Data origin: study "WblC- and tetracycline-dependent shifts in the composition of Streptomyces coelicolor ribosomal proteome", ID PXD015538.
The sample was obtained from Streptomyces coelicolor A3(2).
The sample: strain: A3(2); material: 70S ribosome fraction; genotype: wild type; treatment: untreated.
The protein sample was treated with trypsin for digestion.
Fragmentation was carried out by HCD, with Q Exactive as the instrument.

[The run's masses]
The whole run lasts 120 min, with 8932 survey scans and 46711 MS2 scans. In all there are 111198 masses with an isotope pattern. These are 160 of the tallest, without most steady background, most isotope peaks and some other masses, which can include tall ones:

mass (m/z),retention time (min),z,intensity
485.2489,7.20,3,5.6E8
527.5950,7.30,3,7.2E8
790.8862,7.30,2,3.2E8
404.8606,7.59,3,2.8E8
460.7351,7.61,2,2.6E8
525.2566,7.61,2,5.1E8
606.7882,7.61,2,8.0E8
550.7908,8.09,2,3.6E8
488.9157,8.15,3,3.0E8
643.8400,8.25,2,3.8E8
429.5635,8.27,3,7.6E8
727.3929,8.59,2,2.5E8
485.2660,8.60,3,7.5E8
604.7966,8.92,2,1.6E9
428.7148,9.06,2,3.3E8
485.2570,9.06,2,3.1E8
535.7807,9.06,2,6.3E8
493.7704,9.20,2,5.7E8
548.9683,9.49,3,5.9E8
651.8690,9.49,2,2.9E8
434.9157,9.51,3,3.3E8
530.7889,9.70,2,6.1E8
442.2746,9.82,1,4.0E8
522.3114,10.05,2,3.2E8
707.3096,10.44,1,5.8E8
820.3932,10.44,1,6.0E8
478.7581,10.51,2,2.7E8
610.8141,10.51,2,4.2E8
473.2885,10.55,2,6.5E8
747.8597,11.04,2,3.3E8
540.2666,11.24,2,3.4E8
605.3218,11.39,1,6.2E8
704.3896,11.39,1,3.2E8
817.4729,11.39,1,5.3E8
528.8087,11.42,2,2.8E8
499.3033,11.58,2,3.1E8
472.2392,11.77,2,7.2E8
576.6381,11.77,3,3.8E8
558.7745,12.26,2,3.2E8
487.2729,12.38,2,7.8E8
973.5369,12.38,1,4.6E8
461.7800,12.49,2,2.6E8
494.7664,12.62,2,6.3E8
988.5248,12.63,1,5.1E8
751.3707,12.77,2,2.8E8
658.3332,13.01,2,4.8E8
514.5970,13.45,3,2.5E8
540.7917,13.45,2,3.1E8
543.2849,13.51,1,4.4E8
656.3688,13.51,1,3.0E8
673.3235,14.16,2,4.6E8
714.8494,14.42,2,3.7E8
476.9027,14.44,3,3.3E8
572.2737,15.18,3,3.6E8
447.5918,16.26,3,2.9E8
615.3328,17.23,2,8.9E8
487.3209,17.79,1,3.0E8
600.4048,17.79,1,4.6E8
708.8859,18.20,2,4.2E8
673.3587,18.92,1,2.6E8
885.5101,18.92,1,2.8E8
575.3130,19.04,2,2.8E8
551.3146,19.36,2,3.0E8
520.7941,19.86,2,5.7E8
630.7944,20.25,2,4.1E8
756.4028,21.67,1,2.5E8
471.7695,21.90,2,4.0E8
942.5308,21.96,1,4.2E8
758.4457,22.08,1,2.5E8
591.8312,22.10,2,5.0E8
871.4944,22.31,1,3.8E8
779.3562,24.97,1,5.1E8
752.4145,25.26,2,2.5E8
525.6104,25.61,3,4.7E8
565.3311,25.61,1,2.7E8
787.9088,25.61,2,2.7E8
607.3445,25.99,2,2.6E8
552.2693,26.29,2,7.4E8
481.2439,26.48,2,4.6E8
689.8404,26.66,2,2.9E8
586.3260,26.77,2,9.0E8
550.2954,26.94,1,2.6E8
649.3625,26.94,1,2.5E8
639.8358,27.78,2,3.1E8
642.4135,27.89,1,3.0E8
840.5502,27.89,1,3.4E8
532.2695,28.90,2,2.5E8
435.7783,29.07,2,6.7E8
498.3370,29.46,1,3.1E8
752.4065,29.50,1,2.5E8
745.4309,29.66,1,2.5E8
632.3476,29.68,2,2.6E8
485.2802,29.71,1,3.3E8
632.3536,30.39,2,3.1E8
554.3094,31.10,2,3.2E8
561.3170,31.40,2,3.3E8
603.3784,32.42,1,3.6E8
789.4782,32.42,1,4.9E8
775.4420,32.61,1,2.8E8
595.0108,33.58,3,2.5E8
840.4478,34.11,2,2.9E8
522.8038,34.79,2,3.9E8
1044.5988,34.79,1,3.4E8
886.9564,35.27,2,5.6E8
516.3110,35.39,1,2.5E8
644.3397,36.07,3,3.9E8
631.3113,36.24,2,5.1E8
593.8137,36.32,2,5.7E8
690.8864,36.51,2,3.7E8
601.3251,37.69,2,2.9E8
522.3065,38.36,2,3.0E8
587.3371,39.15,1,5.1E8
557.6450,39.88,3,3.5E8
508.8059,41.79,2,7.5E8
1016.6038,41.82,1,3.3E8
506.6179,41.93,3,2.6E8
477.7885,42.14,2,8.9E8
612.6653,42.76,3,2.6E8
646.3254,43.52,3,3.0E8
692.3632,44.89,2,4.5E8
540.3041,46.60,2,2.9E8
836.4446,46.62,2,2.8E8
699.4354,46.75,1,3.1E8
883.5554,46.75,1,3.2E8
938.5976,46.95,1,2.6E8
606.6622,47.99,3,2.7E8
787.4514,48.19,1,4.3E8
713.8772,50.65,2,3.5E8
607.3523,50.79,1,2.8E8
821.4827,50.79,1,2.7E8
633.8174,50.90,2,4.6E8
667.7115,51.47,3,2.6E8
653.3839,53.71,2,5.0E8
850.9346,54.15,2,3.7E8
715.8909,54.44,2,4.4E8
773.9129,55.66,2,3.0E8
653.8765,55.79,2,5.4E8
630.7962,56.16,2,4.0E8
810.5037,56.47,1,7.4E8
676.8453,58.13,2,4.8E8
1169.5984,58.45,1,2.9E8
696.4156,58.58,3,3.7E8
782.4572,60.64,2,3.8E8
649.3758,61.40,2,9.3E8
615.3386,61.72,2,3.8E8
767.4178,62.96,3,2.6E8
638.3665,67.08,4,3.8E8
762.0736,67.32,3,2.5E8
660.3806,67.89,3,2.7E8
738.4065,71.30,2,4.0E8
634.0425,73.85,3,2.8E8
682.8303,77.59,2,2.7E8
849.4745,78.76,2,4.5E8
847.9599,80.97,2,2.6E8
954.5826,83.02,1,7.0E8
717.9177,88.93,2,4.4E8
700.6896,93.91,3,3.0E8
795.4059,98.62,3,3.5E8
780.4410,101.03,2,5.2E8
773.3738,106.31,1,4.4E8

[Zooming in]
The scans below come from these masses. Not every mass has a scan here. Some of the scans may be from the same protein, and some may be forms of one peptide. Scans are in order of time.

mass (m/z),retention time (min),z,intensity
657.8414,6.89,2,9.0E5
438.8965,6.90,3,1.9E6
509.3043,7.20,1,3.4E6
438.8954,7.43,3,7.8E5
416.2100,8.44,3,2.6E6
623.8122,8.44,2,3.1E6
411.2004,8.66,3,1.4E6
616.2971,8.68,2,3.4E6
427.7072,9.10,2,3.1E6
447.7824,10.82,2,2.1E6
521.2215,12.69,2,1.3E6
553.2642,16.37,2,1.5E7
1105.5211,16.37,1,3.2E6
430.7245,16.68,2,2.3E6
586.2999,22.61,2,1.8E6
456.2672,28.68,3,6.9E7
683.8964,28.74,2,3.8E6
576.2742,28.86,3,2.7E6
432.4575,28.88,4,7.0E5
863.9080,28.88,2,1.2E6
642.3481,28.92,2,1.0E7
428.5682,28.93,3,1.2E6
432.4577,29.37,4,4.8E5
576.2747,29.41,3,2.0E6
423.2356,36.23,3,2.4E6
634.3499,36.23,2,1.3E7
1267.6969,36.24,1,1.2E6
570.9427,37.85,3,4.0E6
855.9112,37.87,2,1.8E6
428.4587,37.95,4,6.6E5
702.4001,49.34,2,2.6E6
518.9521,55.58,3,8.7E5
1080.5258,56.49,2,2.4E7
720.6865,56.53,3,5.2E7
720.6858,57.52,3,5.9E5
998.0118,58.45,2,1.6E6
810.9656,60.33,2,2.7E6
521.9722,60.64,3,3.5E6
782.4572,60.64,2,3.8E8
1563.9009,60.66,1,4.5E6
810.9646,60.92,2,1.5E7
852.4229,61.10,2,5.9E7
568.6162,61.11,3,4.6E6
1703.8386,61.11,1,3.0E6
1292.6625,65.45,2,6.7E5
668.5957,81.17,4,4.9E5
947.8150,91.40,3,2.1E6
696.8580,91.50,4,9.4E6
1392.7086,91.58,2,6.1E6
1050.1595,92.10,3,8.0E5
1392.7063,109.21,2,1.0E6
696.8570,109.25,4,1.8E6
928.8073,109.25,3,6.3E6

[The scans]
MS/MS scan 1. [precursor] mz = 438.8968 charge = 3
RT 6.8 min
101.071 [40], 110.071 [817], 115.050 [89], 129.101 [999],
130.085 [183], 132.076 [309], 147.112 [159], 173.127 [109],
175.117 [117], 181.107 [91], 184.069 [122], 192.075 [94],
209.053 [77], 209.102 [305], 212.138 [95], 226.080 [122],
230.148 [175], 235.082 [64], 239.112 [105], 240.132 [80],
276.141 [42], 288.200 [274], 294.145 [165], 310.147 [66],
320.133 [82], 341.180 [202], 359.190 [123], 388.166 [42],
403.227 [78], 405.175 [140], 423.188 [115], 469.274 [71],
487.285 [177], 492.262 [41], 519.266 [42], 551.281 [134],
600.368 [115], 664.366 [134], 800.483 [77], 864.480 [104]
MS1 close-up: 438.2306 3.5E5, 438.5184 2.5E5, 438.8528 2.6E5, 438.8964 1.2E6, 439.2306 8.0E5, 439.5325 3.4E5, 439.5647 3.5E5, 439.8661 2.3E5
Interpretation: NQAHTVIKEM[Oxidation]K
ID confidence: 99%
From: Translation initiation factor IF-3 (infC, O88060)
Matched peaks: 101.07 -> imm Q, 110.07 -> imm H, 129.10 -> y1-H2O, 130.09 -> y1-NH3, 147.11 -> y1, 226.08 -> b2-NH3, 230.15 -> y2-CH4SO, 276.14 -> y4(2+), 294.15 -> y2, 310.15 -> int. AHT, 359.19 -> y3-CH4SO, 405.18 -> y3-H2O, 423.19 -> y3, 487.29 -> y4-CH4SO, 492.26 -> y8-H2O(2+), 551.28 -> y4, 600.37 -> y5-CH4SO, 664.37 -> y5, 800.48 -> y7-CH4SO, 864.48 -> y7

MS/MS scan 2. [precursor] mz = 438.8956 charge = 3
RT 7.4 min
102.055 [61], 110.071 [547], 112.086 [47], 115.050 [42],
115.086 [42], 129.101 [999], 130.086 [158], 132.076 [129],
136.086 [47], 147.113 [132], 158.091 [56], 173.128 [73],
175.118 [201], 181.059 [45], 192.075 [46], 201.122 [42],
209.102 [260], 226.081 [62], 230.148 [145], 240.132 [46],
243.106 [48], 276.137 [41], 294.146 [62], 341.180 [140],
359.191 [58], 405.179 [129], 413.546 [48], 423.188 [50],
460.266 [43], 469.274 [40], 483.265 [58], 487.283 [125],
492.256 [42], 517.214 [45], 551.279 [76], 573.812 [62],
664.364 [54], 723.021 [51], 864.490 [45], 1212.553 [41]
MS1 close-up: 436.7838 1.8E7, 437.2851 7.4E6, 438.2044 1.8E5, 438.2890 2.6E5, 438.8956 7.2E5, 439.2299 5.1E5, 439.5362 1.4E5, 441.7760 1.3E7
Same precursor as scan 1. Shared peaks include that scan's y1, y2, y3, y4, y5 and y7.
Interpretation: NQAHTVIKEM[Oxidation]K
ID confidence: 99%
From: Translation initiation factor IF-3 (infC, O88060)
Matched peaks: 102.06 -> imm E, 110.07 -> imm H, 129.10 -> y1-H2O, 130.09 -> y1-NH3, 147.11 -> y1, 226.08 -> b2-NH3, 230.15 -> y2-CH4SO, 243.11 -> b2, 276.14 -> y2-H2O, 294.15 -> y2, 359.19 -> y3-CH4SO, 405.18 -> y3-H2O, 423.19 -> y3, 487.28 -> y4-CH4SO, 551.28 -> y4, 664.36 -> y5, 864.49 -> y7

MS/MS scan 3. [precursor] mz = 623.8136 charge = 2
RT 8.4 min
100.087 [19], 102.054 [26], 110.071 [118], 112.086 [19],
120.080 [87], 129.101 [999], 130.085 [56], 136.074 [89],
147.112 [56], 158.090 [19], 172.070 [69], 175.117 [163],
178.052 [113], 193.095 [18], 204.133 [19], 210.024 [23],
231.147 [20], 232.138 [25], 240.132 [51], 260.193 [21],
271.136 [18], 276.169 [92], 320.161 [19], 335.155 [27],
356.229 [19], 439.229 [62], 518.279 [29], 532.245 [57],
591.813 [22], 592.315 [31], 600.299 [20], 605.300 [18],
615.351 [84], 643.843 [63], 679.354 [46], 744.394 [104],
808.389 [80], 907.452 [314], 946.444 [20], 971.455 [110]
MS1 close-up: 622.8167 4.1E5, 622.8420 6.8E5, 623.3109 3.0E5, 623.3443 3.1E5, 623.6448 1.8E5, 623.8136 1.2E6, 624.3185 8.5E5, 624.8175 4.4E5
Interpretation: FKYESAM[Oxidation]KAR
ID confidence: 99%
From: Translation initiation factor IF-3 (infC, O88060)
Matched peaks: 102.05 -> imm E, 112.09 -> imm R-NH3, 120.08 -> imm F, 136.07 -> imm Y, 158.09 -> y1-NH3, 175.12 -> y1, 276.17 -> b2, 439.23 -> b3, 591.81 -> prec-CH4SO(2+), 592.32 -> y5, 615.35 -> y6-CH4SO, 679.35 -> y6, 744.39 -> y7-CH4SO, 808.39 -> y7, 907.45 -> y8-CH4SO, 971.46 -> y8

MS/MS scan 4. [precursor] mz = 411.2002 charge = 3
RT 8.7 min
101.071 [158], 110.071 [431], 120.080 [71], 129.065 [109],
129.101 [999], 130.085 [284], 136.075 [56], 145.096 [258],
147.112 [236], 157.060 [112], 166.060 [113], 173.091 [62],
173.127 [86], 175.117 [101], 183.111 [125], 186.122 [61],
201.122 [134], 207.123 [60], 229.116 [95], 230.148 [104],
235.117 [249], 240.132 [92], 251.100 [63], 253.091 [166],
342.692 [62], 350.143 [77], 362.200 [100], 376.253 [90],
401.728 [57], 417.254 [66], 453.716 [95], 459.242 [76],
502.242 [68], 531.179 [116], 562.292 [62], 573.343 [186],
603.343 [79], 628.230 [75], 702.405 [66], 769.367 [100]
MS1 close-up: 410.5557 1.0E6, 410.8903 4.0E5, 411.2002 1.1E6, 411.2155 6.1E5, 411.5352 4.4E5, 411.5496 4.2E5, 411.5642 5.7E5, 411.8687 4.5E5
Interpretation: IDPHDYDTKK
ID confidence: 99%
From: Translation initiation factor IF-3 (infC, O88060)
Matched peaks: 110.07 -> imm H, 129.10 -> y1-H2O, 130.09 -> y1-NH3, 136.08 -> imm Y, 147.11 -> y1, 201.12 -> a2, 229.12 -> b2, 350.14 -> int. DPH, 376.25 -> y3, 453.72 -> y7(2+), 502.24 -> y8(2+), 531.18 -> int. HDYD, 628.23 -> int. PHDYD, 769.37 -> y6

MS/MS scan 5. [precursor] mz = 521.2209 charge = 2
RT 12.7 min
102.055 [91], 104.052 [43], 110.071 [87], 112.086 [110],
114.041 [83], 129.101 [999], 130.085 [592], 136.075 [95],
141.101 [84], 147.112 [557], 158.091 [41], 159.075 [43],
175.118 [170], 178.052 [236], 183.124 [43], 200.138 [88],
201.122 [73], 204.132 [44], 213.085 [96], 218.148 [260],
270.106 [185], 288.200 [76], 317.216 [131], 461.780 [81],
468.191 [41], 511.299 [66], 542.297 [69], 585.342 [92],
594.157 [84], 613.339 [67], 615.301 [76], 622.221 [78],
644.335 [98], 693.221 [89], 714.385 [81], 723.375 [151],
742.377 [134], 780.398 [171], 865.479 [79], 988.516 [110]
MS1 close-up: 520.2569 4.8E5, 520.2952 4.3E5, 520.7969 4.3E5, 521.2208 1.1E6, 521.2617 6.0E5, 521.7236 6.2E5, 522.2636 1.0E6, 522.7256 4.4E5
Interpretation: no reliable match

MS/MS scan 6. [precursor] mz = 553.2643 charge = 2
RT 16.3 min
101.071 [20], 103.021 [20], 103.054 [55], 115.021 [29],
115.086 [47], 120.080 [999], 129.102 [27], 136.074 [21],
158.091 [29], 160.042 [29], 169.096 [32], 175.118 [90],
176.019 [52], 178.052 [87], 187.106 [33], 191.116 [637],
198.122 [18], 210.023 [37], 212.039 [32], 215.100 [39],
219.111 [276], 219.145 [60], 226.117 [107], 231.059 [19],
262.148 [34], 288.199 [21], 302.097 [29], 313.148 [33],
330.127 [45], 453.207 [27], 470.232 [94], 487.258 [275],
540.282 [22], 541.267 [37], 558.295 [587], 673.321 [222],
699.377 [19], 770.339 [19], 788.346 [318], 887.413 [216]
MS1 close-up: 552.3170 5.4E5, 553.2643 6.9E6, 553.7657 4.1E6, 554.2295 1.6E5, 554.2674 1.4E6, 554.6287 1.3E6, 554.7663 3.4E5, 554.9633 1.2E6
Interpretation: AFVDDAPQSR
ID confidence: 99%
From: Membrane protein (SCO4033, Q9ADM5)
Matched peaks: 101.07 -> imm Q, 120.08 -> imm F, 158.09 -> y1-NH3, 169.10 -> int. AP, 175.12 -> y1, 187.11 -> int. VD-CO, 191.12 -> a2, 198.12 -> int. PQ-CO, 215.10 -> int. VD, 219.11 -> b2, 226.12 -> int. PQ, 231.06 -> int. DD, 262.15 -> y2, 302.10 -> int. DDA, 313.15 -> int. PQS, 330.13 -> int. VDD, 470.23 -> y4-NH3, 487.26 -> y4, 540.28 -> y5-H2O, 541.27 -> y5-NH3, 558.30 -> y5, 673.32 -> y6, 770.34 -> y7-H2O, 788.35 -> y7, 887.41 -> y8

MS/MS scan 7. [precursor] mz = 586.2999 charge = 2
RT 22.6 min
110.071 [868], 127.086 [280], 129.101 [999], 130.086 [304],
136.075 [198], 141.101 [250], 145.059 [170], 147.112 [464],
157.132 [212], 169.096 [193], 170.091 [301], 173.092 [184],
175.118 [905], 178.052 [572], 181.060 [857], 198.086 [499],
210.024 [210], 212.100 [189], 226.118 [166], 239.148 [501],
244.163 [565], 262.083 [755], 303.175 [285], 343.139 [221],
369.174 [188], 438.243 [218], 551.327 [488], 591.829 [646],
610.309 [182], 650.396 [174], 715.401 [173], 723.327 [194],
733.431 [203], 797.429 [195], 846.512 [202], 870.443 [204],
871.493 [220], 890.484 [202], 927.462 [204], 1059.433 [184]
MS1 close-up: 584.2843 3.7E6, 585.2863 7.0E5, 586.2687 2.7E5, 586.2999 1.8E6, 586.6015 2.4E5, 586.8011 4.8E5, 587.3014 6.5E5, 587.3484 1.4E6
Interpretation: NM[Oxidation]IM[Oxidation]VLGPHK
ID confidence: 99%
From: Translation initiation factor IF-3 (infC, O88060)
Matched peaks: 110.07 -> imm H, 129.10 -> y1-H2O, 130.09 -> y1-NH3, 147.11 -> y1, 198.09 -> b2-CH4SO, 262.08 -> b2, 438.24 -> y4, 551.33 -> y5, 650.40 -> y6, 733.43 -> y7-CH4SO, 797.43 -> y7, 846.51 -> y8-CH4SO

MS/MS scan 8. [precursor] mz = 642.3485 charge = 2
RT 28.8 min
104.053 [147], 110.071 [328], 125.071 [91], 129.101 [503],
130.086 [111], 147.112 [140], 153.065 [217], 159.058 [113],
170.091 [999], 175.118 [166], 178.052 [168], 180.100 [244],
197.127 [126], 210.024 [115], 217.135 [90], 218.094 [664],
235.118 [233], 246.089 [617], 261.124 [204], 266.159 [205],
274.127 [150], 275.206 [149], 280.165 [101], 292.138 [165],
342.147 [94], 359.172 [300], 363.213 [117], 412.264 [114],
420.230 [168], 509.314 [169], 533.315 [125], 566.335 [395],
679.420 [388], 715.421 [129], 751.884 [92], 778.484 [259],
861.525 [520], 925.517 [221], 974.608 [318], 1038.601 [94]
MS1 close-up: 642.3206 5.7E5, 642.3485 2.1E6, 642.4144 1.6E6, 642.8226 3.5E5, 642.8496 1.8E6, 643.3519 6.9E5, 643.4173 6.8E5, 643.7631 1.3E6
Interpretation: NMIM[Oxidation]VLGPHKK
ID confidence: 99%
From: Translation initiation factor IF-3 (infC, O88060)
Matched peaks: 104.05 -> imm M, 110.07 -> imm H, 129.10 -> y1-H2O, 130.09 -> y1-NH3, 147.11 -> y1, 218.09 -> a2, 235.12 -> int. PH, 246.09 -> b2, 261.12 -> int. IM[Oxidation], 266.16 -> int. HK, 275.21 -> y2, 292.14 -> int. GPH, 342.15 -> b3-NH3, 359.17 -> b3, 363.21 -> int. PHK, 412.26 -> y3, 420.23 -> int. GPHK, 509.31 -> y4, 566.34 -> y5, 679.42 -> y6, 778.48 -> y7, 861.53 -> y8-CH4SO, 925.52 -> y8, 974.61 -> y9-CH4SO, 1038.60 -> y9

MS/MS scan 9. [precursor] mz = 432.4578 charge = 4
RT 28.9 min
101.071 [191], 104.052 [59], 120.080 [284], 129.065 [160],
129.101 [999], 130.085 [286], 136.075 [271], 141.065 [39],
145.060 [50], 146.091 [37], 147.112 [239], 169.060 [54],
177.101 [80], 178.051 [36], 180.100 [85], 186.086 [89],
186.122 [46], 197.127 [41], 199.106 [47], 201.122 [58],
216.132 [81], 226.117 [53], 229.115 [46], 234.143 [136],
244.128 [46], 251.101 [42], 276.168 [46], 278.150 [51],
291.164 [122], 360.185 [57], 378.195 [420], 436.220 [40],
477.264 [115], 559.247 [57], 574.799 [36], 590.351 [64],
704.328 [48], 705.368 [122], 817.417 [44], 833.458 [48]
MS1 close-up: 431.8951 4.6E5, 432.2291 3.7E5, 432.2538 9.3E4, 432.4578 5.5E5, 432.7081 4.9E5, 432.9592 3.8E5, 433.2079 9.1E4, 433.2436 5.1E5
Interpretation: LM[Oxidation]DYGKFKYESAMK
ID confidence: 60%
From: Translation initiation factor IF-3 (infC, O88060), if the peptide is right
Matched peaks: 104.05 -> imm M, 120.08 -> imm F, 129.10 -> y1-H2O, 130.09 -> y1-NH3, 136.08 -> imm Y, 147.11 -> y1, 197.13 -> b2-CH4SO, 278.15 -> y2, 436.22 -> y4
Further peaks fit a co-eluting peptide: AGQGFKDLVSGSK, 3+, precursor 431.90. Ions: 129.07 -> b2, 234.14 -> y2, 291.16 -> y3, 477.26 -> y5, 590.35 -> y6, 817.42 -> b8

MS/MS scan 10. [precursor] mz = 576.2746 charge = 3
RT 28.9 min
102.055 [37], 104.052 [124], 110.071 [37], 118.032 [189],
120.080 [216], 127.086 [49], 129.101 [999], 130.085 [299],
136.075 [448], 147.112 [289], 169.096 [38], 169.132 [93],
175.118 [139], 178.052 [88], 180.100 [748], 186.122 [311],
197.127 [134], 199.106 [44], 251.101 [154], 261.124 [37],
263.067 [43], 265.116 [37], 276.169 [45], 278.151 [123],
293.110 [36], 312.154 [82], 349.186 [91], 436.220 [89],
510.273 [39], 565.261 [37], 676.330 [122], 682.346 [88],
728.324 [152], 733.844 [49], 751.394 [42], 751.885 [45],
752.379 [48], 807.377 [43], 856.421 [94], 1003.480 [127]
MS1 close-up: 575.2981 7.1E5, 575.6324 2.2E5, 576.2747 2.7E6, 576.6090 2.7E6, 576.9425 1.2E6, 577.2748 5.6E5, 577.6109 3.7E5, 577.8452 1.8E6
Interpretation: LM[Oxidation]DYGKFKYESAMK
ID confidence: 99%
From: Translation initiation factor IF-3 (infC, O88060)
Matched peaks: 102.06 -> imm E, 104.05 -> imm M, 120.08 -> imm F, 129.10 -> y1-H2O, 130.09 -> y1-NH3, 136.08 -> imm Y, 147.11 -> y1, 197.13 -> b2-CH4SO, 261.12 -> b2, 278.15 -> y2, 312.15 -> b3-CH4SO, 349.19 -> y3, 436.22 -> y4, 565.26 -> y5, 676.33 -> y11(2+), 728.32 -> y6, 733.84 -> y12(2+), 807.38 -> y13(2+), 856.42 -> y7, 1003.48 -> y8

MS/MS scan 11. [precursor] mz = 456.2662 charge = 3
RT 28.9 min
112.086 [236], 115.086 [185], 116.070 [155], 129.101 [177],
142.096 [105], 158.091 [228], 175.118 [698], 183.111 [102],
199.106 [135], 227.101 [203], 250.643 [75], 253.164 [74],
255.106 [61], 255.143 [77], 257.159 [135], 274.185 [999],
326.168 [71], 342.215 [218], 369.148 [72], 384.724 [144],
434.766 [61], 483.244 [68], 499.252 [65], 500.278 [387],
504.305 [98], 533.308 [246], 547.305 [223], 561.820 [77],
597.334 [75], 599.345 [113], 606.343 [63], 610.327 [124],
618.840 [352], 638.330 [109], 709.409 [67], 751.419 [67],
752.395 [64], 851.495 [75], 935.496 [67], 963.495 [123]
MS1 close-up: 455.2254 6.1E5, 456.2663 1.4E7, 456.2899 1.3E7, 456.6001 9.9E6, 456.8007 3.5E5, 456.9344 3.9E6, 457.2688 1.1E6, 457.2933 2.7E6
Interpretation: INDRIRVPEVR
ID confidence: 99%
From: Translation initiation factor IF-3 (infC, O88060)
Matched peaks: 112.09 -> imm R-NH3, 158.09 -> y1-NH3, 175.12 -> y1, 199.11 -> int. PE-CO, 227.10 -> int. PE, 250.64 -> y4(2+), 257.16 -> y2-NH3, 274.19 -> y2, 326.17 -> int. VPE, 342.22 -> y8(3+), 384.72 -> b6(2+), 434.77 -> y7(2+), 499.25 -> b4, 500.28 -> y4, 504.31 -> y8-NH3(2+), 547.31 -> b9(2+), 561.82 -> y9-NH3(2+), 599.35 -> y5, 618.84 -> y10-NH3(2+), 751.42 -> b6-NH3, 851.50 -> y7-NH3

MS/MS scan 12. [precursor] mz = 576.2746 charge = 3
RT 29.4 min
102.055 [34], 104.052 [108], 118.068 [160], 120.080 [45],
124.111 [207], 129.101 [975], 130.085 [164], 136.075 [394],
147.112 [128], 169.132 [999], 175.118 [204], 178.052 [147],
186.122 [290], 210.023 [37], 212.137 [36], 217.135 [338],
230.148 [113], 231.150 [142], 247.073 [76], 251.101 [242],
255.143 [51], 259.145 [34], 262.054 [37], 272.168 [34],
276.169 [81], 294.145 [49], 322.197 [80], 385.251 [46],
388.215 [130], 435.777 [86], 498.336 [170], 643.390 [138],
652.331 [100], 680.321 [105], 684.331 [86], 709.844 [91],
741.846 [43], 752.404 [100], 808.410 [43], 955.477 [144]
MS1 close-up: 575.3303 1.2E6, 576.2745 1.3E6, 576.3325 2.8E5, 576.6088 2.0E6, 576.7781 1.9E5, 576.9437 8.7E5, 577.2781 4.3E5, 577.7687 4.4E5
Interpretation: LMDYGKFKYESAM[Oxidation]K
ID confidence: 90%
From: Translation initiation factor IF-3 (infC, O88060)
Matched peaks: 102.06 -> imm E, 104.05 -> imm M, 120.08 -> imm F, 129.10 -> y1-H2O, 130.09 -> y1-NH3, 136.08 -> imm Y, 147.11 -> y1, 217.14 -> a2, 230.15 -> y2-CH4SO, 294.15 -> y2, 680.32 -> y6-CH4SO, 684.33 -> y11(2+), 741.85 -> y12(2+)

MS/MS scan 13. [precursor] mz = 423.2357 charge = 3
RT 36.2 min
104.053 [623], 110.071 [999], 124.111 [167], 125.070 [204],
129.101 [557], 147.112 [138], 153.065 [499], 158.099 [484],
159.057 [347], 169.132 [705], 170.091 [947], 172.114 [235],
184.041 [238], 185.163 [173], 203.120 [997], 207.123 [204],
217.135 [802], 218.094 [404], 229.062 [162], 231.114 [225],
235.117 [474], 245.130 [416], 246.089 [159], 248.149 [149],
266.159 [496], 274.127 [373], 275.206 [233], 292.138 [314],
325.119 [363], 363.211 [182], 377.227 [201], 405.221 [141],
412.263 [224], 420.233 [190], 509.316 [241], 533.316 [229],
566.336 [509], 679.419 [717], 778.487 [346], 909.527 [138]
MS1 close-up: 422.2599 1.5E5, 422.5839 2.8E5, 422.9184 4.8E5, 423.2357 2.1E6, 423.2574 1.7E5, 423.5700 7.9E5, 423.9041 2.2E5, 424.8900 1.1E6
Compared with scan 8, the neutral mass is about 16.00 Da lighter. Shared peaks include scan 8's b2, y1, y2, y3, y4, y5, y6 and y7. Shifted by that mass: scan 8's y8 to 909.53.
Interpretation: NMIMVLGPHKK
ID confidence: 99%
From: Translation initiation factor IF-3 (infC, O88060)
Matched peaks: 104.05 -> imm M, 110.07 -> imm H, 129.10 -> y1-H2O, 147.11 -> y1, 218.09 -> a2, 229.06 -> b2-NH3, 246.09 -> b2, 275.21 -> y2, 292.14 -> int. GPH, 363.21 -> int. PHK, 405.22 -> int. LGPH, 412.26 -> y3, 420.23 -> int. GPHK, 509.32 -> y4, 566.34 -> y5, 679.42 -> y6, 778.49 -> y7, 909.53 -> y8

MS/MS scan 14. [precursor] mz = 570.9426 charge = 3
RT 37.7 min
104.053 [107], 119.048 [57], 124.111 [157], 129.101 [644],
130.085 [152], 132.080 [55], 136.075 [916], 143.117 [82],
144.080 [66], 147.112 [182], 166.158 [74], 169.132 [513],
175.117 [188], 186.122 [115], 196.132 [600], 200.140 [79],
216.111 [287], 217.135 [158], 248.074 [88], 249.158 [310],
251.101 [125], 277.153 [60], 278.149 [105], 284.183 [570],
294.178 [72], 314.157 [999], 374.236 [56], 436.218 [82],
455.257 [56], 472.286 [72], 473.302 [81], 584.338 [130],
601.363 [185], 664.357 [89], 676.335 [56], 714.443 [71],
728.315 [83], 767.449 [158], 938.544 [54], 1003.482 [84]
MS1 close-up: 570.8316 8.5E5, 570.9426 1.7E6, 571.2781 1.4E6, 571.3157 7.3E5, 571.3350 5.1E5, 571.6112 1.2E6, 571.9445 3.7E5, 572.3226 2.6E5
Relative to scan 10, the neutral mass is about 16.00 Da lighter. Shared peaks include scan 10's y1, y2, y4, y6, y8 and y11(2+).
Interpretation: LMDYGKFKYESAMK
ID confidence: 90%
From: Translation initiation factor IF-3 (infC, O88060)
Matched peaks: 104.05 -> imm M, 129.10 -> y1-H2O, 130.09 -> y1-NH3, 136.08 -> imm Y, 147.11 -> y1, 217.14 -> a2, 278.15 -> y2, 436.22 -> y4, 676.34 -> y11(2+), 728.32 -> y6, 1003.48 -> y8

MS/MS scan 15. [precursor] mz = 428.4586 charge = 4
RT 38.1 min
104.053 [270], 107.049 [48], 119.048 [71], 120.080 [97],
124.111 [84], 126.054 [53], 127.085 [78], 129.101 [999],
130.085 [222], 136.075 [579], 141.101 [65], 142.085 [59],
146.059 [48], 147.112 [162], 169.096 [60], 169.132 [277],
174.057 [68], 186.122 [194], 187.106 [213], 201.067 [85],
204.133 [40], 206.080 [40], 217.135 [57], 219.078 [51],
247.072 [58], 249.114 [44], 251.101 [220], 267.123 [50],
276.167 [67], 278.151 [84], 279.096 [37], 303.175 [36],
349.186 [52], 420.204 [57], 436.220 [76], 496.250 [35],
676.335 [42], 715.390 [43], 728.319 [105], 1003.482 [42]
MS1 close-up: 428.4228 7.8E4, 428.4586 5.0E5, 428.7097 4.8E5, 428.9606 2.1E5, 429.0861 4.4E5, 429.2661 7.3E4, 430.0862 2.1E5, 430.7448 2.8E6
The same neutral mass as scan 14, at another charge and at about the same time. Shared peaks include scan 14's y1, y2, y4, y6, y8 and y11(2+).
Interpretation: LMDYGKFKYESAMK
ID confidence: 99%
From: Translation initiation factor IF-3 (infC, O88060)
Matched peaks: 104.05 -> imm M, 120.08 -> imm F, 129.10 -> y1-H2O, 130.09 -> y1-NH3, 136.08 -> imm Y, 147.11 -> y1, 217.14 -> a2, 278.15 -> y2, 349.19 -> y3, 436.22 -> y4, 496.25 -> int. YGKF, 676.34 -> y11(2+), 728.32 -> y6, 1003.48 -> y8

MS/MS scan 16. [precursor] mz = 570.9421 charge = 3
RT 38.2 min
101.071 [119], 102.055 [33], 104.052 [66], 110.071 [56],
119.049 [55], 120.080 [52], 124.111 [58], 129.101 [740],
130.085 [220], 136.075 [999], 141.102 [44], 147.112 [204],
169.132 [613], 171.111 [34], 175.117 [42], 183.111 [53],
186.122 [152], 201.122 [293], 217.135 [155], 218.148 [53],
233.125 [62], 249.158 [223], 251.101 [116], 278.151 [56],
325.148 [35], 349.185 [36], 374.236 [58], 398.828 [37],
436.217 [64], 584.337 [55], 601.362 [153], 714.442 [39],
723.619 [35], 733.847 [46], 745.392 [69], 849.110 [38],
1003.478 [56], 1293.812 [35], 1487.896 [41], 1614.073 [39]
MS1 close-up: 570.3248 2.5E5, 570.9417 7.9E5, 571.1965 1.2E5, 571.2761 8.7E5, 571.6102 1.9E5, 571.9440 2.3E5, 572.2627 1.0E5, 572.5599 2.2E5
Same neutral mass as scan 15, at another charge and at about the same time. Recurring here: scan 15's y1, y2, y3, y4 and y8.
Interpretation: LMDYGKFKYESAMK
ID confidence: 90%
From: Translation initiation factor IF-3 (infC, O88060)
Matched peaks: 102.06 -> imm E, 104.05 -> imm M, 120.08 -> imm F, 129.10 -> y1-H2O, 130.09 -> y1-NH3, 136.08 -> imm Y, 147.11 -> y1, 217.14 -> a2, 278.15 -> y2, 349.19 -> y3, 436.22 -> y4, 733.85 -> y12(2+), 1003.48 -> y8

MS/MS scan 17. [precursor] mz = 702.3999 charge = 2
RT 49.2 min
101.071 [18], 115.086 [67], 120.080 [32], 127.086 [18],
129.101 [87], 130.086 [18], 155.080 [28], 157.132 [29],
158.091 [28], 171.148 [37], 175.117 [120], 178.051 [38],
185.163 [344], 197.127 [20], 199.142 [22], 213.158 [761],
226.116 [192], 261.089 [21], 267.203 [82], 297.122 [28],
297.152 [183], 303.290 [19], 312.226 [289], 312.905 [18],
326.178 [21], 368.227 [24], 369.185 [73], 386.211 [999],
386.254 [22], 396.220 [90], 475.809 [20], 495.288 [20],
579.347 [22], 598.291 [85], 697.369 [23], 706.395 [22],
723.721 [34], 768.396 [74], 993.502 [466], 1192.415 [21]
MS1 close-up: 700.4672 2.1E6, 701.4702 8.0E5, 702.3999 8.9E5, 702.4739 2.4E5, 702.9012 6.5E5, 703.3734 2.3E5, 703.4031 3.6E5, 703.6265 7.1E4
Interpretation: VLVVPQAVPDPGGR
ID confidence: 99%
From: Uncharacterized protein (SCO4244, Q9L0P7)
Matched peaks: 101.07 -> imm Q, 127.09 -> int. PG-CO, 155.08 -> int. PG, 158.09 -> y1-NH3, 171.15 -> int. VV-CO, 175.12 -> y1, 185.16 -> a2, 197.13 -> int. VP, 199.14 -> int. VV, 213.16 -> b2, 226.12 -> int. PQ, 297.15 -> int. PQA, 312.23 -> b3, 369.19 -> y4-NH3, 386.21 -> y4, 396.22 -> int. VPQA, 598.29 -> y6, 768.40 -> y8, 993.50 -> y10

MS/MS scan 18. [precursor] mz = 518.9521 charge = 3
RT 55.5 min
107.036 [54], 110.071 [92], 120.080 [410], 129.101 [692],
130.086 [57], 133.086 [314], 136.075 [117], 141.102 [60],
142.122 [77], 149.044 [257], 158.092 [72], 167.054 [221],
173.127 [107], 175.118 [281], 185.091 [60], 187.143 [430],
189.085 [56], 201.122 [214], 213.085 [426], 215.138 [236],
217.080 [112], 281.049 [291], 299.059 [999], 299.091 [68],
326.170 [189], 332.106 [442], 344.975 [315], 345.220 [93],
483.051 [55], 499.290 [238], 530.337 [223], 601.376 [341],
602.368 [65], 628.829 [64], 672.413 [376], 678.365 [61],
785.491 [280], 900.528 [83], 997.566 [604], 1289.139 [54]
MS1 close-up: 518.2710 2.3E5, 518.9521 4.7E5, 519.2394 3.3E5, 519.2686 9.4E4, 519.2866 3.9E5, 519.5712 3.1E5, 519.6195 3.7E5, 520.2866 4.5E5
Interpretation: ITDDIPDLAAGKLGR
ID confidence: 99%
From: Adenosine deaminase 2 (add2, Q9X7T2)
Matched peaks: 158.09 -> y1-NH3, 175.12 -> y1, 187.14 -> a2, 215.14 -> b2, 326.17 -> int. DIP, 332.11 -> int. TDD, 345.22 -> y3, 499.29 -> y10(2+), 530.34 -> y5, 601.38 -> y6, 672.41 -> y7, 785.49 -> y8, 900.53 -> y9, 997.57 -> y10

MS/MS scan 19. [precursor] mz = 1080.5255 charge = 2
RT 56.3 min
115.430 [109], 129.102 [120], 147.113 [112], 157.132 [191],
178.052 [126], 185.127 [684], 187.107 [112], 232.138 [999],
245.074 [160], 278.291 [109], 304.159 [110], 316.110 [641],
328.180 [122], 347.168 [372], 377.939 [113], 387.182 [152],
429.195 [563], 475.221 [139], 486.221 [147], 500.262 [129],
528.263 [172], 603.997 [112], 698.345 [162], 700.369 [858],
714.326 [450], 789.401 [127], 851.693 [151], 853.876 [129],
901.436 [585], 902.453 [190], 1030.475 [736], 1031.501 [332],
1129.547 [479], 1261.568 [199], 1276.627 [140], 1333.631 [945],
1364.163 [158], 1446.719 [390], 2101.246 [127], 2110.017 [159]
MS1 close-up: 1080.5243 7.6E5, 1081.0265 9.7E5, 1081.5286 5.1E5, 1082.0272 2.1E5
Interpretation: LAEDVADLGFVESNPKQDGR
ID confidence: 99%
From: Translation initiation factor IF-3 (infC, O88060)
Matched peaks: 157.13 -> a2, 185.13 -> b2, 232.14 -> y2, 245.07 -> int. ED, 316.11 -> int. AED, 347.17 -> y3, 429.20 -> b4, 475.22 -> y4, 528.26 -> b5, 700.37 -> y6, 714.33 -> b7, 901.44 -> y8, 1030.48 -> y9, 1031.50 -> b10, 1129.55 -> y10, 1276.63 -> y11, 1333.63 -> y12, 1446.72 -> y13

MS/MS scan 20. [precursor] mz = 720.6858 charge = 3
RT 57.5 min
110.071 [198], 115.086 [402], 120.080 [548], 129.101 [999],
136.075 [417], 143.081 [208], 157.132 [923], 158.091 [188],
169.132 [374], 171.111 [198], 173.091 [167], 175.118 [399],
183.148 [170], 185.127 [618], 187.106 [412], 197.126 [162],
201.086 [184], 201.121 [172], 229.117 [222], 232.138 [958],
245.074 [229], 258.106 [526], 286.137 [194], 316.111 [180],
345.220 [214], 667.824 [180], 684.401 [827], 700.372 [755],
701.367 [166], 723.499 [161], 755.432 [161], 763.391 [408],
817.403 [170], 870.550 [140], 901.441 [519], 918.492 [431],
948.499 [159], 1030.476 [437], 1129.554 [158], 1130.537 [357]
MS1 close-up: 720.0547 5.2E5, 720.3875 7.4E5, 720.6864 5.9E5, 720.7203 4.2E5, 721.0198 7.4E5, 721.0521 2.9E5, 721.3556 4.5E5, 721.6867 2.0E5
Same neutral mass as scan 19, at another charge. Recurring here: that scan's b2, y2, y6, y8, y9 and y10.
Interpretation: LAEDVADLGFVESNPKQDGR
ID confidence: 90%
From: Translation initiation factor IF-3 (infC, O88060)
Matched peaks: 120.08 -> imm F, 157.13 -> a2, 158.09 -> y1-NH3, 175.12 -> y1, 185.13 -> b2, 232.14 -> y2, 286.14 -> int. DVA, 316.11 -> int. AED, 700.37 -> y6, 901.44 -> y8, 1030.48 -> y9, 1129.55 -> y10

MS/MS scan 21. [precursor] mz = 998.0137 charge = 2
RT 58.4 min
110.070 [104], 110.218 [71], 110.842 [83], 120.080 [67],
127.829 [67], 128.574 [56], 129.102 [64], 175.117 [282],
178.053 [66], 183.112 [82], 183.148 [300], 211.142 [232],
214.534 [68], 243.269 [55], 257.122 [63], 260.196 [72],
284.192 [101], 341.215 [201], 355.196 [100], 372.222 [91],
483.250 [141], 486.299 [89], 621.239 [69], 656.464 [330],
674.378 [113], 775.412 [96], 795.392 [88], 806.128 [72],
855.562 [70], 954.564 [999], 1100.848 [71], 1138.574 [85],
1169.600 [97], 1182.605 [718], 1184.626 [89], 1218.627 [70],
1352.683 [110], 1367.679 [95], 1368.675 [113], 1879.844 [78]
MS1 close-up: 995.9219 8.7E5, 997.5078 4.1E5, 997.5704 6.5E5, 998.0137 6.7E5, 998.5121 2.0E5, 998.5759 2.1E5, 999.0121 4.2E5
Interpretation: VTEPLSGQPFYTTSPTIR selected as M+1
ID confidence: 90%
From: Uncharacterized protein (SCO4244, Q9L0P7)
Matched peaks: 120.08 -> imm F, 175.12 -> y1, 183.11 -> b2-H2O, 355.20 -> int. PLSG, 372.22 -> y3-NH3, 483.25 -> int. PLSGQ, 486.30 -> y4, 674.38 -> y6, 1182.61 -> y10, 1367.68 -> y12, 1368.68 -> y12 13C

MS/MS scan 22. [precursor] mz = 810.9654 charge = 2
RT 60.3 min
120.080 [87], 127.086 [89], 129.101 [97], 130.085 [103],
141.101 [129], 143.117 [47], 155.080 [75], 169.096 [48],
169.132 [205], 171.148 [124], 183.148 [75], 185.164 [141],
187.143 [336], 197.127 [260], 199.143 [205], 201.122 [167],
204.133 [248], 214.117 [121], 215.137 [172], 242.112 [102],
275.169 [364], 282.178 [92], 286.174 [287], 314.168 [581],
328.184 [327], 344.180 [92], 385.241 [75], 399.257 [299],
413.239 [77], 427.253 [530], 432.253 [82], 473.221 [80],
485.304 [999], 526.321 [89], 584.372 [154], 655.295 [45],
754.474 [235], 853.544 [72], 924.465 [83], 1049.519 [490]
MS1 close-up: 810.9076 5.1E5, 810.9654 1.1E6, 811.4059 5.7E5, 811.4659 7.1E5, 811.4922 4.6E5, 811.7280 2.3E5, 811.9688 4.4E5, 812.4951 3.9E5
Interpretation: no confident match

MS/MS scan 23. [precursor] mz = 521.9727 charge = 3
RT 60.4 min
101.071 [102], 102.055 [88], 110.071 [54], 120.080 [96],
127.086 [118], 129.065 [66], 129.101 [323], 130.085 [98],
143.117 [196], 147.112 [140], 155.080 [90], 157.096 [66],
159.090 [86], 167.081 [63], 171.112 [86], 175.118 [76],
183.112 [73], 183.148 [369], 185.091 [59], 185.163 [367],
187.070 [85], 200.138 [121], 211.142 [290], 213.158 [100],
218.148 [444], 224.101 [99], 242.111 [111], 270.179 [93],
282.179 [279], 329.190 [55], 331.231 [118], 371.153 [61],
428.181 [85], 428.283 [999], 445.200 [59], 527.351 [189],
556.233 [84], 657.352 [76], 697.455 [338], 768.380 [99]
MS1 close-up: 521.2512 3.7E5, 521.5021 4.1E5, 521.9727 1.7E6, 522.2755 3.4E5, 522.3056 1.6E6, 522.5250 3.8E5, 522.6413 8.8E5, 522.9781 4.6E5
Interpretation: LVGPSGEQVGIVPLAK
ID confidence: 99%
From: Translation initiation factor IF-3 (infC, O88060)
Matched peaks: 101.07 -> imm Q, 102.06 -> imm E, 127.09 -> int. GP-CO, 129.10 -> y1-H2O, 130.09 -> y1-NH3, 143.12 -> int. GI-CO, 147.11 -> y1, 155.08 -> int. GP, 157.10 -> int. VG, 167.08 -> int. PS-H2O, 171.11 -> int. GI, 183.15 -> int. PL-CO, 185.09 -> int. PS, 185.16 -> a2, 187.07 -> int. GE, 200.14 -> y2-H2O, 211.14 -> int. PL, 213.16 -> b2, 218.15 -> y2, 224.10 -> int. GPS-H2O, 242.11 -> int. GPS, 270.18 -> b3, 282.18 -> int. PLA, 331.23 -> y3, 371.15 -> int. PSGE, 428.28 -> y4, 527.35 -> y5, 697.46 -> y7, 768.38 -> b8

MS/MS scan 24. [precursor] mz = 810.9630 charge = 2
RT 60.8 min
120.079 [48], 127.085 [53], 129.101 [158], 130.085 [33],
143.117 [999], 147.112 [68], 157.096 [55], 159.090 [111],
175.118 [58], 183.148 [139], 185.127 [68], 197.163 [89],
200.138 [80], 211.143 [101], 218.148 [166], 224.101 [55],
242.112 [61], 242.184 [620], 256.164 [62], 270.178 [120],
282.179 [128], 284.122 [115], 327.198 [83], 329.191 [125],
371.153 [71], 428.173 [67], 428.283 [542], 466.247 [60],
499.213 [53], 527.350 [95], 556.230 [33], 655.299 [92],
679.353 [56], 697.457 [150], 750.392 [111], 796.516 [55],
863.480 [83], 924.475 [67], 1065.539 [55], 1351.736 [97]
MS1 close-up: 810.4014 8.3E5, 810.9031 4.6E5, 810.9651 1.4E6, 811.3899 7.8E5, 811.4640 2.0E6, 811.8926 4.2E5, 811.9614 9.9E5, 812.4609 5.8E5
Compared with scan 23, the neutral mass is about 57.02 Da heavier. Recurring here: that scan's y1, y2, y4, y5 and y7. Shifted by that mass: that scan's b2 to 270.18, b3 to 327.20.
Interpretation: [Carbamidomethyl]-LVGPSGEQVGIVPLAK
ID confidence: 70%
From: Translation initiation factor IF-3 (infC, O88060), if the peptide is right
Matched peaks: 129.10 -> y1-H2O, 130.09 -> y1-NH3, 143.12 -> a1, 147.11 -> y1, 157.10 -> int. VG, 183.15 -> int. PL-CO, 185.13 -> int. LA, 200.14 -> y2-H2O, 211.14 -> int. PL, 218.15 -> y2, 224.10 -> int. GPS-H2O, 242.11 -> int. GPS, 242.18 -> a2, 270.18 -> b2, 282.18 -> int. PLA, 327.20 -> b3, 371.15 -> int. PSGE, 428.28 -> y4, 499.21 -> int. PSGEQ, 527.35 -> y5, 697.46 -> y7, 796.52 -> y8, 924.48 -> b9, 1351.74 -> y14

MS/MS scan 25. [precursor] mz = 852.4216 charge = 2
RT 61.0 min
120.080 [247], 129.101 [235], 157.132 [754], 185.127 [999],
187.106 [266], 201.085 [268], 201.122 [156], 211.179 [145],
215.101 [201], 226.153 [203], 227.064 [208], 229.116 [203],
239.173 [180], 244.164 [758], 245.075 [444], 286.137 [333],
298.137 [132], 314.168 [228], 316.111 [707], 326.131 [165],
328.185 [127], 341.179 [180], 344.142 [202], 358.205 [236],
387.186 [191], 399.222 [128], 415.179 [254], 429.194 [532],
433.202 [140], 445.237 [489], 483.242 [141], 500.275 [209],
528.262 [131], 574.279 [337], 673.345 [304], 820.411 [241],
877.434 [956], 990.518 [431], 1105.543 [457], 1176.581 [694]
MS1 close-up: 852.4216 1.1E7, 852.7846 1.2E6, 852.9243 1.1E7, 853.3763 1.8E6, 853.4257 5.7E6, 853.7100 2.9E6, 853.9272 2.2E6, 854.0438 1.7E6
Compared with scan 20, the neutral mass is about 456.21 Da lighter. Shared peaks include that scan's b2. Moved by the same mass: scan 20's y6 to 244.16 (y2 here), y8 to 445.24 (y4 here), y9 to 574.28 (y5 here), y10 to 673.35 (y6 here).
Interpretation: LAEDVADLGFVESNPK
ID confidence: 99%
From: Translation initiation factor IF-3 (infC, O88060)
Matched peaks: 120.08 -> imm F, 129.10 -> y1-H2O, 157.13 -> a2, 185.13 -> b2, 187.11 -> int. DV-CO, 201.09 -> int. AE, 201.12 -> int. DL-CO, 215.10 -> int. DV, 226.15 -> y2-H2O, 227.06 -> int. ED-H2O, 229.12 -> int. DL, 244.16 -> y2, 245.08 -> int. ED, 286.14 -> int. DVA, 314.17 -> b3, 316.11 -> int. AED, 326.13 -> int. EDV-H2O, 341.18 -> y3-NH3, 344.14 -> int. EDV, 358.21 -> y3, 399.22 -> int. VADL, 415.18 -> int. AEDV, 429.19 -> b4, 433.20 -> int. DLGF, 445.24 -> y4, 528.26 -> b5, 574.28 -> y5, 673.35 -> y6, 820.41 -> y7, 877.43 -> y8, 990.52 -> y9, 1105.54 -> y10, 1176.58 -> y11

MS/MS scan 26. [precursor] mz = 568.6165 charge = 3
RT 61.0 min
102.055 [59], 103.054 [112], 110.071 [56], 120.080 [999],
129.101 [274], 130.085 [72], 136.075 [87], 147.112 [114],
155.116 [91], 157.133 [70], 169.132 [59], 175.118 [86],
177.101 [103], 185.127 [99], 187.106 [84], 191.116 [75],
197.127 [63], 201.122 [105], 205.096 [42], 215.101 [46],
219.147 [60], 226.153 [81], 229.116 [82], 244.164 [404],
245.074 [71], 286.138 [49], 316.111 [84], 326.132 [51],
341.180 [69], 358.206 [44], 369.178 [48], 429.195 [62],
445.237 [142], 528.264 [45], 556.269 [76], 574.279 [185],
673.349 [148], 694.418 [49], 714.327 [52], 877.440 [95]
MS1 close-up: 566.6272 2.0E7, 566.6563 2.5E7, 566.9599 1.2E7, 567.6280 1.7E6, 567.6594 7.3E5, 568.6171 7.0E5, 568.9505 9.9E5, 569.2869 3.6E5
Same neutral mass as scan 25, at another charge and at about the same time. Recurring here: scan 25's b4, b5, y2, y3, y4, y5, y6 and y8.
Interpretation: LAEDVADLGFVESNPK
ID confidence: 99%
From: Translation initiation factor IF-3 (infC, O88060)
Matched peaks: 102.06 -> imm E, 120.08 -> imm F, 129.10 -> y1-H2O, 130.09 -> y1-NH3, 147.11 -> y1, 157.13 -> a2, 177.10 -> int. GF-CO, 185.13 -> b2, 187.11 -> int. DV-CO, 201.12 -> int. DL-CO, 205.10 -> int. GF, 215.10 -> int. DV, 226.15 -> y2-H2O, 229.12 -> int. DL, 244.16 -> y2, 245.07 -> int. ED, 286.14 -> int. DVA, 316.11 -> int. AED, 341.18 -> y3-NH3, 358.21 -> y3, 429.20 -> b4, 445.24 -> y4, 528.26 -> b5, 556.27 -> y5-H2O, 574.28 -> y5, 673.35 -> y6, 714.33 -> b7, 877.44 -> y8

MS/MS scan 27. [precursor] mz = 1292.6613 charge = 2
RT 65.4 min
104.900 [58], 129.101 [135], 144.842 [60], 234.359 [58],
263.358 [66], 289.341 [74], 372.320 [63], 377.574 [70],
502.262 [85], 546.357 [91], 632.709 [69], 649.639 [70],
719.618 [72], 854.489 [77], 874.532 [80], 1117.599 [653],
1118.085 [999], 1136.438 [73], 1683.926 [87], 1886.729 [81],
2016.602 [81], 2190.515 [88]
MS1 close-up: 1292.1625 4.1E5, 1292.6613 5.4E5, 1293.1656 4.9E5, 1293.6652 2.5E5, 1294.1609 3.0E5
Interpretation: unknown

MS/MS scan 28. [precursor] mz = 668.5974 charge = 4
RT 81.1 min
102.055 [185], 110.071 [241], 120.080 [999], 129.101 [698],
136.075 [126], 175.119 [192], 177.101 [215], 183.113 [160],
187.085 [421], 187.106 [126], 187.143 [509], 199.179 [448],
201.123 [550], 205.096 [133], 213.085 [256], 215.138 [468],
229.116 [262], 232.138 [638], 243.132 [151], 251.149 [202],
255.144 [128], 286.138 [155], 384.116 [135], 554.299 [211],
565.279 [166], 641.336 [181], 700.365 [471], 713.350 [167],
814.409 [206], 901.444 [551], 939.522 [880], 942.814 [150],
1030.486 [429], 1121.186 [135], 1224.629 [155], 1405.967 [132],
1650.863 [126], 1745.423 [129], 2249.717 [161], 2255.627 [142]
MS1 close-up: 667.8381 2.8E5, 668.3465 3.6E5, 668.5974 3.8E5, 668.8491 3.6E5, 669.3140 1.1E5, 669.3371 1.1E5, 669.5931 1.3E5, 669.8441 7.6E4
Interpretation: LLQRLAEDVADLGFVESNPKQDGR selected as M+1
ID confidence: 90%
From: Translation initiation factor IF-3 (infC, O88060)
Matched peaks: 102.06 -> imm E, 120.08 -> imm F, 175.12 -> y1, 177.10 -> int. GF-CO, 199.18 -> a2, 201.12 -> int. DL-CO, 205.10 -> int. GF, 229.12 -> int. DL, 232.14 -> y2, 286.14 -> int. DVA, 565.28 -> y10(2+), 700.37 -> y6, 814.41 -> y7, 901.44 -> y8, 939.52 -> b8, 1030.49 -> y9

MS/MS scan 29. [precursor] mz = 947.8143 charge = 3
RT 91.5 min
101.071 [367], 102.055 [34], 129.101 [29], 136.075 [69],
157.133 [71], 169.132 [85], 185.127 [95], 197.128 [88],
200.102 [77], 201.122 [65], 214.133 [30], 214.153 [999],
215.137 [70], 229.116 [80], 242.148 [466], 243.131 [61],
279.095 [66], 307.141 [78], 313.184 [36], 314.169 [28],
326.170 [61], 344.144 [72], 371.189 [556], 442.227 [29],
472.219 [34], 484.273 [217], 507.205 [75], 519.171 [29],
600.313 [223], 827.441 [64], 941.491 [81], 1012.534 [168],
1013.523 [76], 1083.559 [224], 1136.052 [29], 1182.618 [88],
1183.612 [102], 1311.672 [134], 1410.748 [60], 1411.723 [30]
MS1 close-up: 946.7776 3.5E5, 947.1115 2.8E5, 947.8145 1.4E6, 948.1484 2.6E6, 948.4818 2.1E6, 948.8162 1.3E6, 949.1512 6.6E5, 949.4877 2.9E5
Interpretation: [Carbamidomethyl]-ALELAQEYDLDLVEVAANARPPVC[Carbamidomethyl]K
ID confidence: 70%
From: Translation initiation factor IF-3 (infC, O88060), if the peptide is right
Matched peaks: 101.07 -> a1, 102.06 -> imm E, 129.10 -> y1-H2O, 136.08 -> imm Y, 157.13 -> int. LA-CO, 169.13 -> int. PV-CO, 185.13 -> int. LA, 197.13 -> int. PV, 200.10 -> int. AQ, 201.12 -> int. DL-CO, 214.15 -> a2, 215.14 -> int. LE-CO, 229.12 -> int. DL, 242.15 -> b2, 243.13 -> int. LE, 279.10 -> int. YD, 307.14 -> y2, 313.18 -> int. LAQ, 314.17 -> int. ELA, 344.14 -> int. DLD, 371.19 -> b3, 442.23 -> int. ELAQ, 484.27 -> b4, 507.21 -> int. YDLD, 600.31 -> y5, 827.44 -> y7, 941.49 -> y8, 1012.53 -> y9, 1083.56 -> y10, 1311.67 -> y12, 1410.75 -> y13

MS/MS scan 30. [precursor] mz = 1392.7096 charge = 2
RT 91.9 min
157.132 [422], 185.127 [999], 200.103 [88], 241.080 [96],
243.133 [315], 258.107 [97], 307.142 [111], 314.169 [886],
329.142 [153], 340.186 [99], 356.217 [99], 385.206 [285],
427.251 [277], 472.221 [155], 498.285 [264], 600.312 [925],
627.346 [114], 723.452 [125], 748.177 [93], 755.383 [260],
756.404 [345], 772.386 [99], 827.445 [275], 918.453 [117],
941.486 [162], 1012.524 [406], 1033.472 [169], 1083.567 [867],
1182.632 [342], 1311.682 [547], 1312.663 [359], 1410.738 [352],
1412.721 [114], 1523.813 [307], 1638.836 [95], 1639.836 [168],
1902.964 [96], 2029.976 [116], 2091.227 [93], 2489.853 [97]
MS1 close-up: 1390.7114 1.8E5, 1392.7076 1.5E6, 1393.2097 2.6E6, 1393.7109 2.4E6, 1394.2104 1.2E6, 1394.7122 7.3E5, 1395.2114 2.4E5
Interpretation: ALELAQEYDLDLVEVAANARPPVC[Carbamidomethyl]K
ID confidence: 99%
From: Translation initiation factor IF-3 (infC, O88060)
Matched peaks: 157.13 -> a2, 185.13 -> b2, 200.10 -> int. AQ, 243.13 -> int. LE, 258.11 -> int. QE, 307.14 -> y2, 314.17 -> b3, 329.14 -> int. AQE, 356.22 -> int. LEL, 427.25 -> b4, 498.29 -> b5, 600.31 -> y5, 755.38 -> b7, 756.40 -> y6, 827.45 -> y7, 918.45 -> b8, 941.49 -> y8, 1012.52 -> y9, 1033.47 -> b9, 1083.57 -> y10, 1182.63 -> y11, 1311.68 -> y12, 1410.74 -> y13, 1523.81 -> y14, 1638.84 -> y15, 1639.84 -> y15 13C

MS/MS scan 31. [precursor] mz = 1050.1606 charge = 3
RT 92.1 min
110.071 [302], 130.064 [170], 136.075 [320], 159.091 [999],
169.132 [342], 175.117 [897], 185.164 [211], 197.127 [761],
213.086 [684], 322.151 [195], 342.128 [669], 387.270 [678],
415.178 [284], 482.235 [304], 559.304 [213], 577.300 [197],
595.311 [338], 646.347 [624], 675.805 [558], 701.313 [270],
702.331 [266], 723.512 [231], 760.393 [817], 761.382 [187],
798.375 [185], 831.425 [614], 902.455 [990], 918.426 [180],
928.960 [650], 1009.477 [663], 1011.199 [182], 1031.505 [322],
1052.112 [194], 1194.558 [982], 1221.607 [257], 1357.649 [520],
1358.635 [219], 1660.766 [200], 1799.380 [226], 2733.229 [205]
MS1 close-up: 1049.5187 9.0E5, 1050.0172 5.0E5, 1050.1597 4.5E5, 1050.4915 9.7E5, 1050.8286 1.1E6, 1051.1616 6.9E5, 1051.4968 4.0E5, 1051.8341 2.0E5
Interpretation: SVGHTLPTTDPDELAAWYYEAANSGDLVR
ID confidence: 90%
From: Adenosine deaminase 2 (add2, Q9X7T2)
Matched peaks: 110.07 -> imm H, 136.08 -> imm Y, 159.09 -> imm W, 175.12 -> y1, 213.09 -> int. DP, 342.13 -> int. PDE, 387.27 -> y3, 415.18 -> int. PTTD, 482.24 -> b5, 577.30 -> b6-H2O, 595.31 -> b6, 646.35 -> y6, 675.81 -> b13(2+), 760.39 -> y7, 831.43 -> y8, 902.46 -> y9, 1009.48 -> b10, 1031.51 -> y10, 1194.56 -> y11, 1357.65 -> y12

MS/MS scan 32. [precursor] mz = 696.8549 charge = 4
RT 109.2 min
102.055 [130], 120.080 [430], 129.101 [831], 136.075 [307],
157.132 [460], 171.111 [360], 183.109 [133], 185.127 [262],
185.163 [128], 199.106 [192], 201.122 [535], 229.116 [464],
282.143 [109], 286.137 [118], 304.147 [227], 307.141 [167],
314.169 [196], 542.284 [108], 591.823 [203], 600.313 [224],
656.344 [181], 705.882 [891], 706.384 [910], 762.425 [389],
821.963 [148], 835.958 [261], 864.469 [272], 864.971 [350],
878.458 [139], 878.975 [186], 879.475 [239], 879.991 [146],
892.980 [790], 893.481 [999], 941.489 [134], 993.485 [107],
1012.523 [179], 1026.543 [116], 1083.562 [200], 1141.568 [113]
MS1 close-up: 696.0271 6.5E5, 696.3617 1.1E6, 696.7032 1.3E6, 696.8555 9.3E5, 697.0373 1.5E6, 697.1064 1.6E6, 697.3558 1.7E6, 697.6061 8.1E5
Same neutral mass as scan 30, at another charge, but 17 min later. The peaks in common include scan 30's b2, b3, y2, y5, y8, y9 and y10.
Interpretation: ALELAQEYDLDLVEVAANARPPVC[Carbamidomethyl]K
ID confidence: 99%
From: Translation initiation factor IF-3 (infC, O88060)
Matched peaks: 102.06 -> imm E, 129.10 -> y1-H2O, 136.08 -> imm Y, 157.13 -> a2, 185.13 -> b2, 307.14 -> y2, 314.17 -> b3, 542.28 -> y10(2+), 591.82 -> y11(2+), 600.31 -> y5, 656.34 -> y12(2+), 705.88 -> y13(2+), 706.38 -> y13(2+) 13C, 762.43 -> y14(2+), 941.49 -> y8, 1012.52 -> y9, 1083.56 -> y10, 1141.57 -> b21(2+)

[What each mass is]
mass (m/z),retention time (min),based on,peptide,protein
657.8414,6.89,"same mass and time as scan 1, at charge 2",NQAHTVIKEM[Oxidation]K,infC
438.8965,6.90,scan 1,NQAHTVIKEM[Oxidation]K,infC
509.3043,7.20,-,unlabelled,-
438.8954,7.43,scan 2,NQAHTVIKEM[Oxidation]K,infC
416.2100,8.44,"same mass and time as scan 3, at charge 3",FKYESAM[Oxidation]KAR,infC
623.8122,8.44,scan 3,FKYESAM[Oxidation]KAR,infC
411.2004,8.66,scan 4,IDPHDYDTKK,infC
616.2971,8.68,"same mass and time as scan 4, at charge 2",IDPHDYDTKK,infC
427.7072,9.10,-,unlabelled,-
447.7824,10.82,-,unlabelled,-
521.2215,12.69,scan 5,unlabelled,-
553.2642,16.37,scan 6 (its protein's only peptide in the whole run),AFVDDAPQSR,Membrane protein (Q9ADM5) (rests on one peptide)
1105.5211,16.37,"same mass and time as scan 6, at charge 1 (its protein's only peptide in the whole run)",AFVDDAPQSR,Membrane protein (Q9ADM5) (rests on one peptide)
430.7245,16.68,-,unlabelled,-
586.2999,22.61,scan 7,NM[Oxidation]IM[Oxidation]VLGPHK,infC
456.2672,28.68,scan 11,INDRIRVPEVR,infC
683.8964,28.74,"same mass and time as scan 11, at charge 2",INDRIRVPEVR,infC
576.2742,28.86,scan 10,LM[Oxidation]DYGKFKYESAMK,infC
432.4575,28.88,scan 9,LM[Oxidation]DYGKFKYESAMK (uncertain),"infC, if the peptide is right"
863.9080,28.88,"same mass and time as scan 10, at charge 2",LM[Oxidation]DYGKFKYESAMK,infC
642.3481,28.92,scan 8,NMIM[Oxidation]VLGPHKK,infC
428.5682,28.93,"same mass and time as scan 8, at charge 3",NMIM[Oxidation]VLGPHKK,infC
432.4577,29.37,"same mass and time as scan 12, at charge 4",LMDYGKFKYESAM[Oxidation]K,infC
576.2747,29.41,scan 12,LMDYGKFKYESAM[Oxidation]K,infC
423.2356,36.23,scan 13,NMIMVLGPHKK,infC
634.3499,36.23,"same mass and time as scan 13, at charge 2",NMIMVLGPHKK,infC
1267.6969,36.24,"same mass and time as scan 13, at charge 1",NMIMVLGPHKK,infC
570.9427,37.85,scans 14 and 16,LMDYGKFKYESAMK,infC
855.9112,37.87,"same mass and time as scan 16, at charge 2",LMDYGKFKYESAMK,infC
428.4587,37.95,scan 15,LMDYGKFKYESAMK,infC
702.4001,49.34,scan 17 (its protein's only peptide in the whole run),VLVVPQAVPDPGGR,Uncharacterized protein (Q9L0P7) (rests on one peptide)
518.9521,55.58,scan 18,ITDDIPDLAAGKLGR,add2
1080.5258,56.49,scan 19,LAEDVADLGFVESNPKQDGR,infC
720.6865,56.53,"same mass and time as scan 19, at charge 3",LAEDVADLGFVESNPKQDGR,infC
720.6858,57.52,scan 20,LAEDVADLGFVESNPKQDGR,infC
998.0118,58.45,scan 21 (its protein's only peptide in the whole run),VTEPLSGQPFYTTSPTIR selected as M+1,Uncharacterized protein (Q9L0P7) (rests on one peptide)
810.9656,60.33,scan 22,unlabelled,-
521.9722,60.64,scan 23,LVGPSGEQVGIVPLAK,infC
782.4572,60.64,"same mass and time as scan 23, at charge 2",LVGPSGEQVGIVPLAK,infC
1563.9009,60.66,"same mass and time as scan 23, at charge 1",LVGPSGEQVGIVPLAK,infC
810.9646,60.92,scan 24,[Carbamidomethyl]-LVGPSGEQVGIVPLAK (uncertain),"infC, if the peptide is right"
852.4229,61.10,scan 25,LAEDVADLGFVESNPK,infC
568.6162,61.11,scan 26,LAEDVADLGFVESNPK,infC
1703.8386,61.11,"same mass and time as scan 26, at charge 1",LAEDVADLGFVESNPK,infC
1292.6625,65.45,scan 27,unlabelled,-
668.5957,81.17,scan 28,LLQRLAEDVADLGFVESNPKQDGR selected as M+1,infC
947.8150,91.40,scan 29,[Carbamidomethyl]-ALELAQEYDLDLVEVAANARPPVC[Carbamidomethyl]K (uncertain),"infC, if the peptide is right"
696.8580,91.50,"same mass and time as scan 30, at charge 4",ALELAQEYDLDLVEVAANARPPVC[Carbamidomethyl]K,infC
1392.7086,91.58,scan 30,ALELAQEYDLDLVEVAANARPPVC[Carbamidomethyl]K,infC
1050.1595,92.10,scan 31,SVGHTLPTTDPDELAAWYYEAANSGDLVR,add2
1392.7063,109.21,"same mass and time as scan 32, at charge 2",ALELAQEYDLDLVEVAANARPPVC[Carbamidomethyl]K,infC
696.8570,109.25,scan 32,ALELAQEYDLDLVEVAANARPPVC[Carbamidomethyl]K,infC
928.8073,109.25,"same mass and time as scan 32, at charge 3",ALELAQEYDLDLVEVAANARPPVC[Carbamidomethyl]K,infC

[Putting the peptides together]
- Scans 1, 2, 3, 4, 7, 8, 10, 11, 12, 13, 14, 15, 16, 19, 20, 23, 25, 26, 28, 30 and 32: 12 peptides of Translation initiation factor IF-3 (infC, O88060). These scans cover residues 7-74, 79-89, 94-103 and 136-170 of its 217 residues. Scans 9, 24 and 29 may belong here too.
- Scans 17 and 21: 2 peptides of Uncharacterized protein (SCO4244, Q9L0P7). These scans cover residues 258-275 and 490-503 of its 652 residues.
- Scans 18 and 31: 2 peptides of Adenosine deaminase 2 (add2, Q9X7T2). These scans cover residues 38-66 and 236-250 of its 359 residues.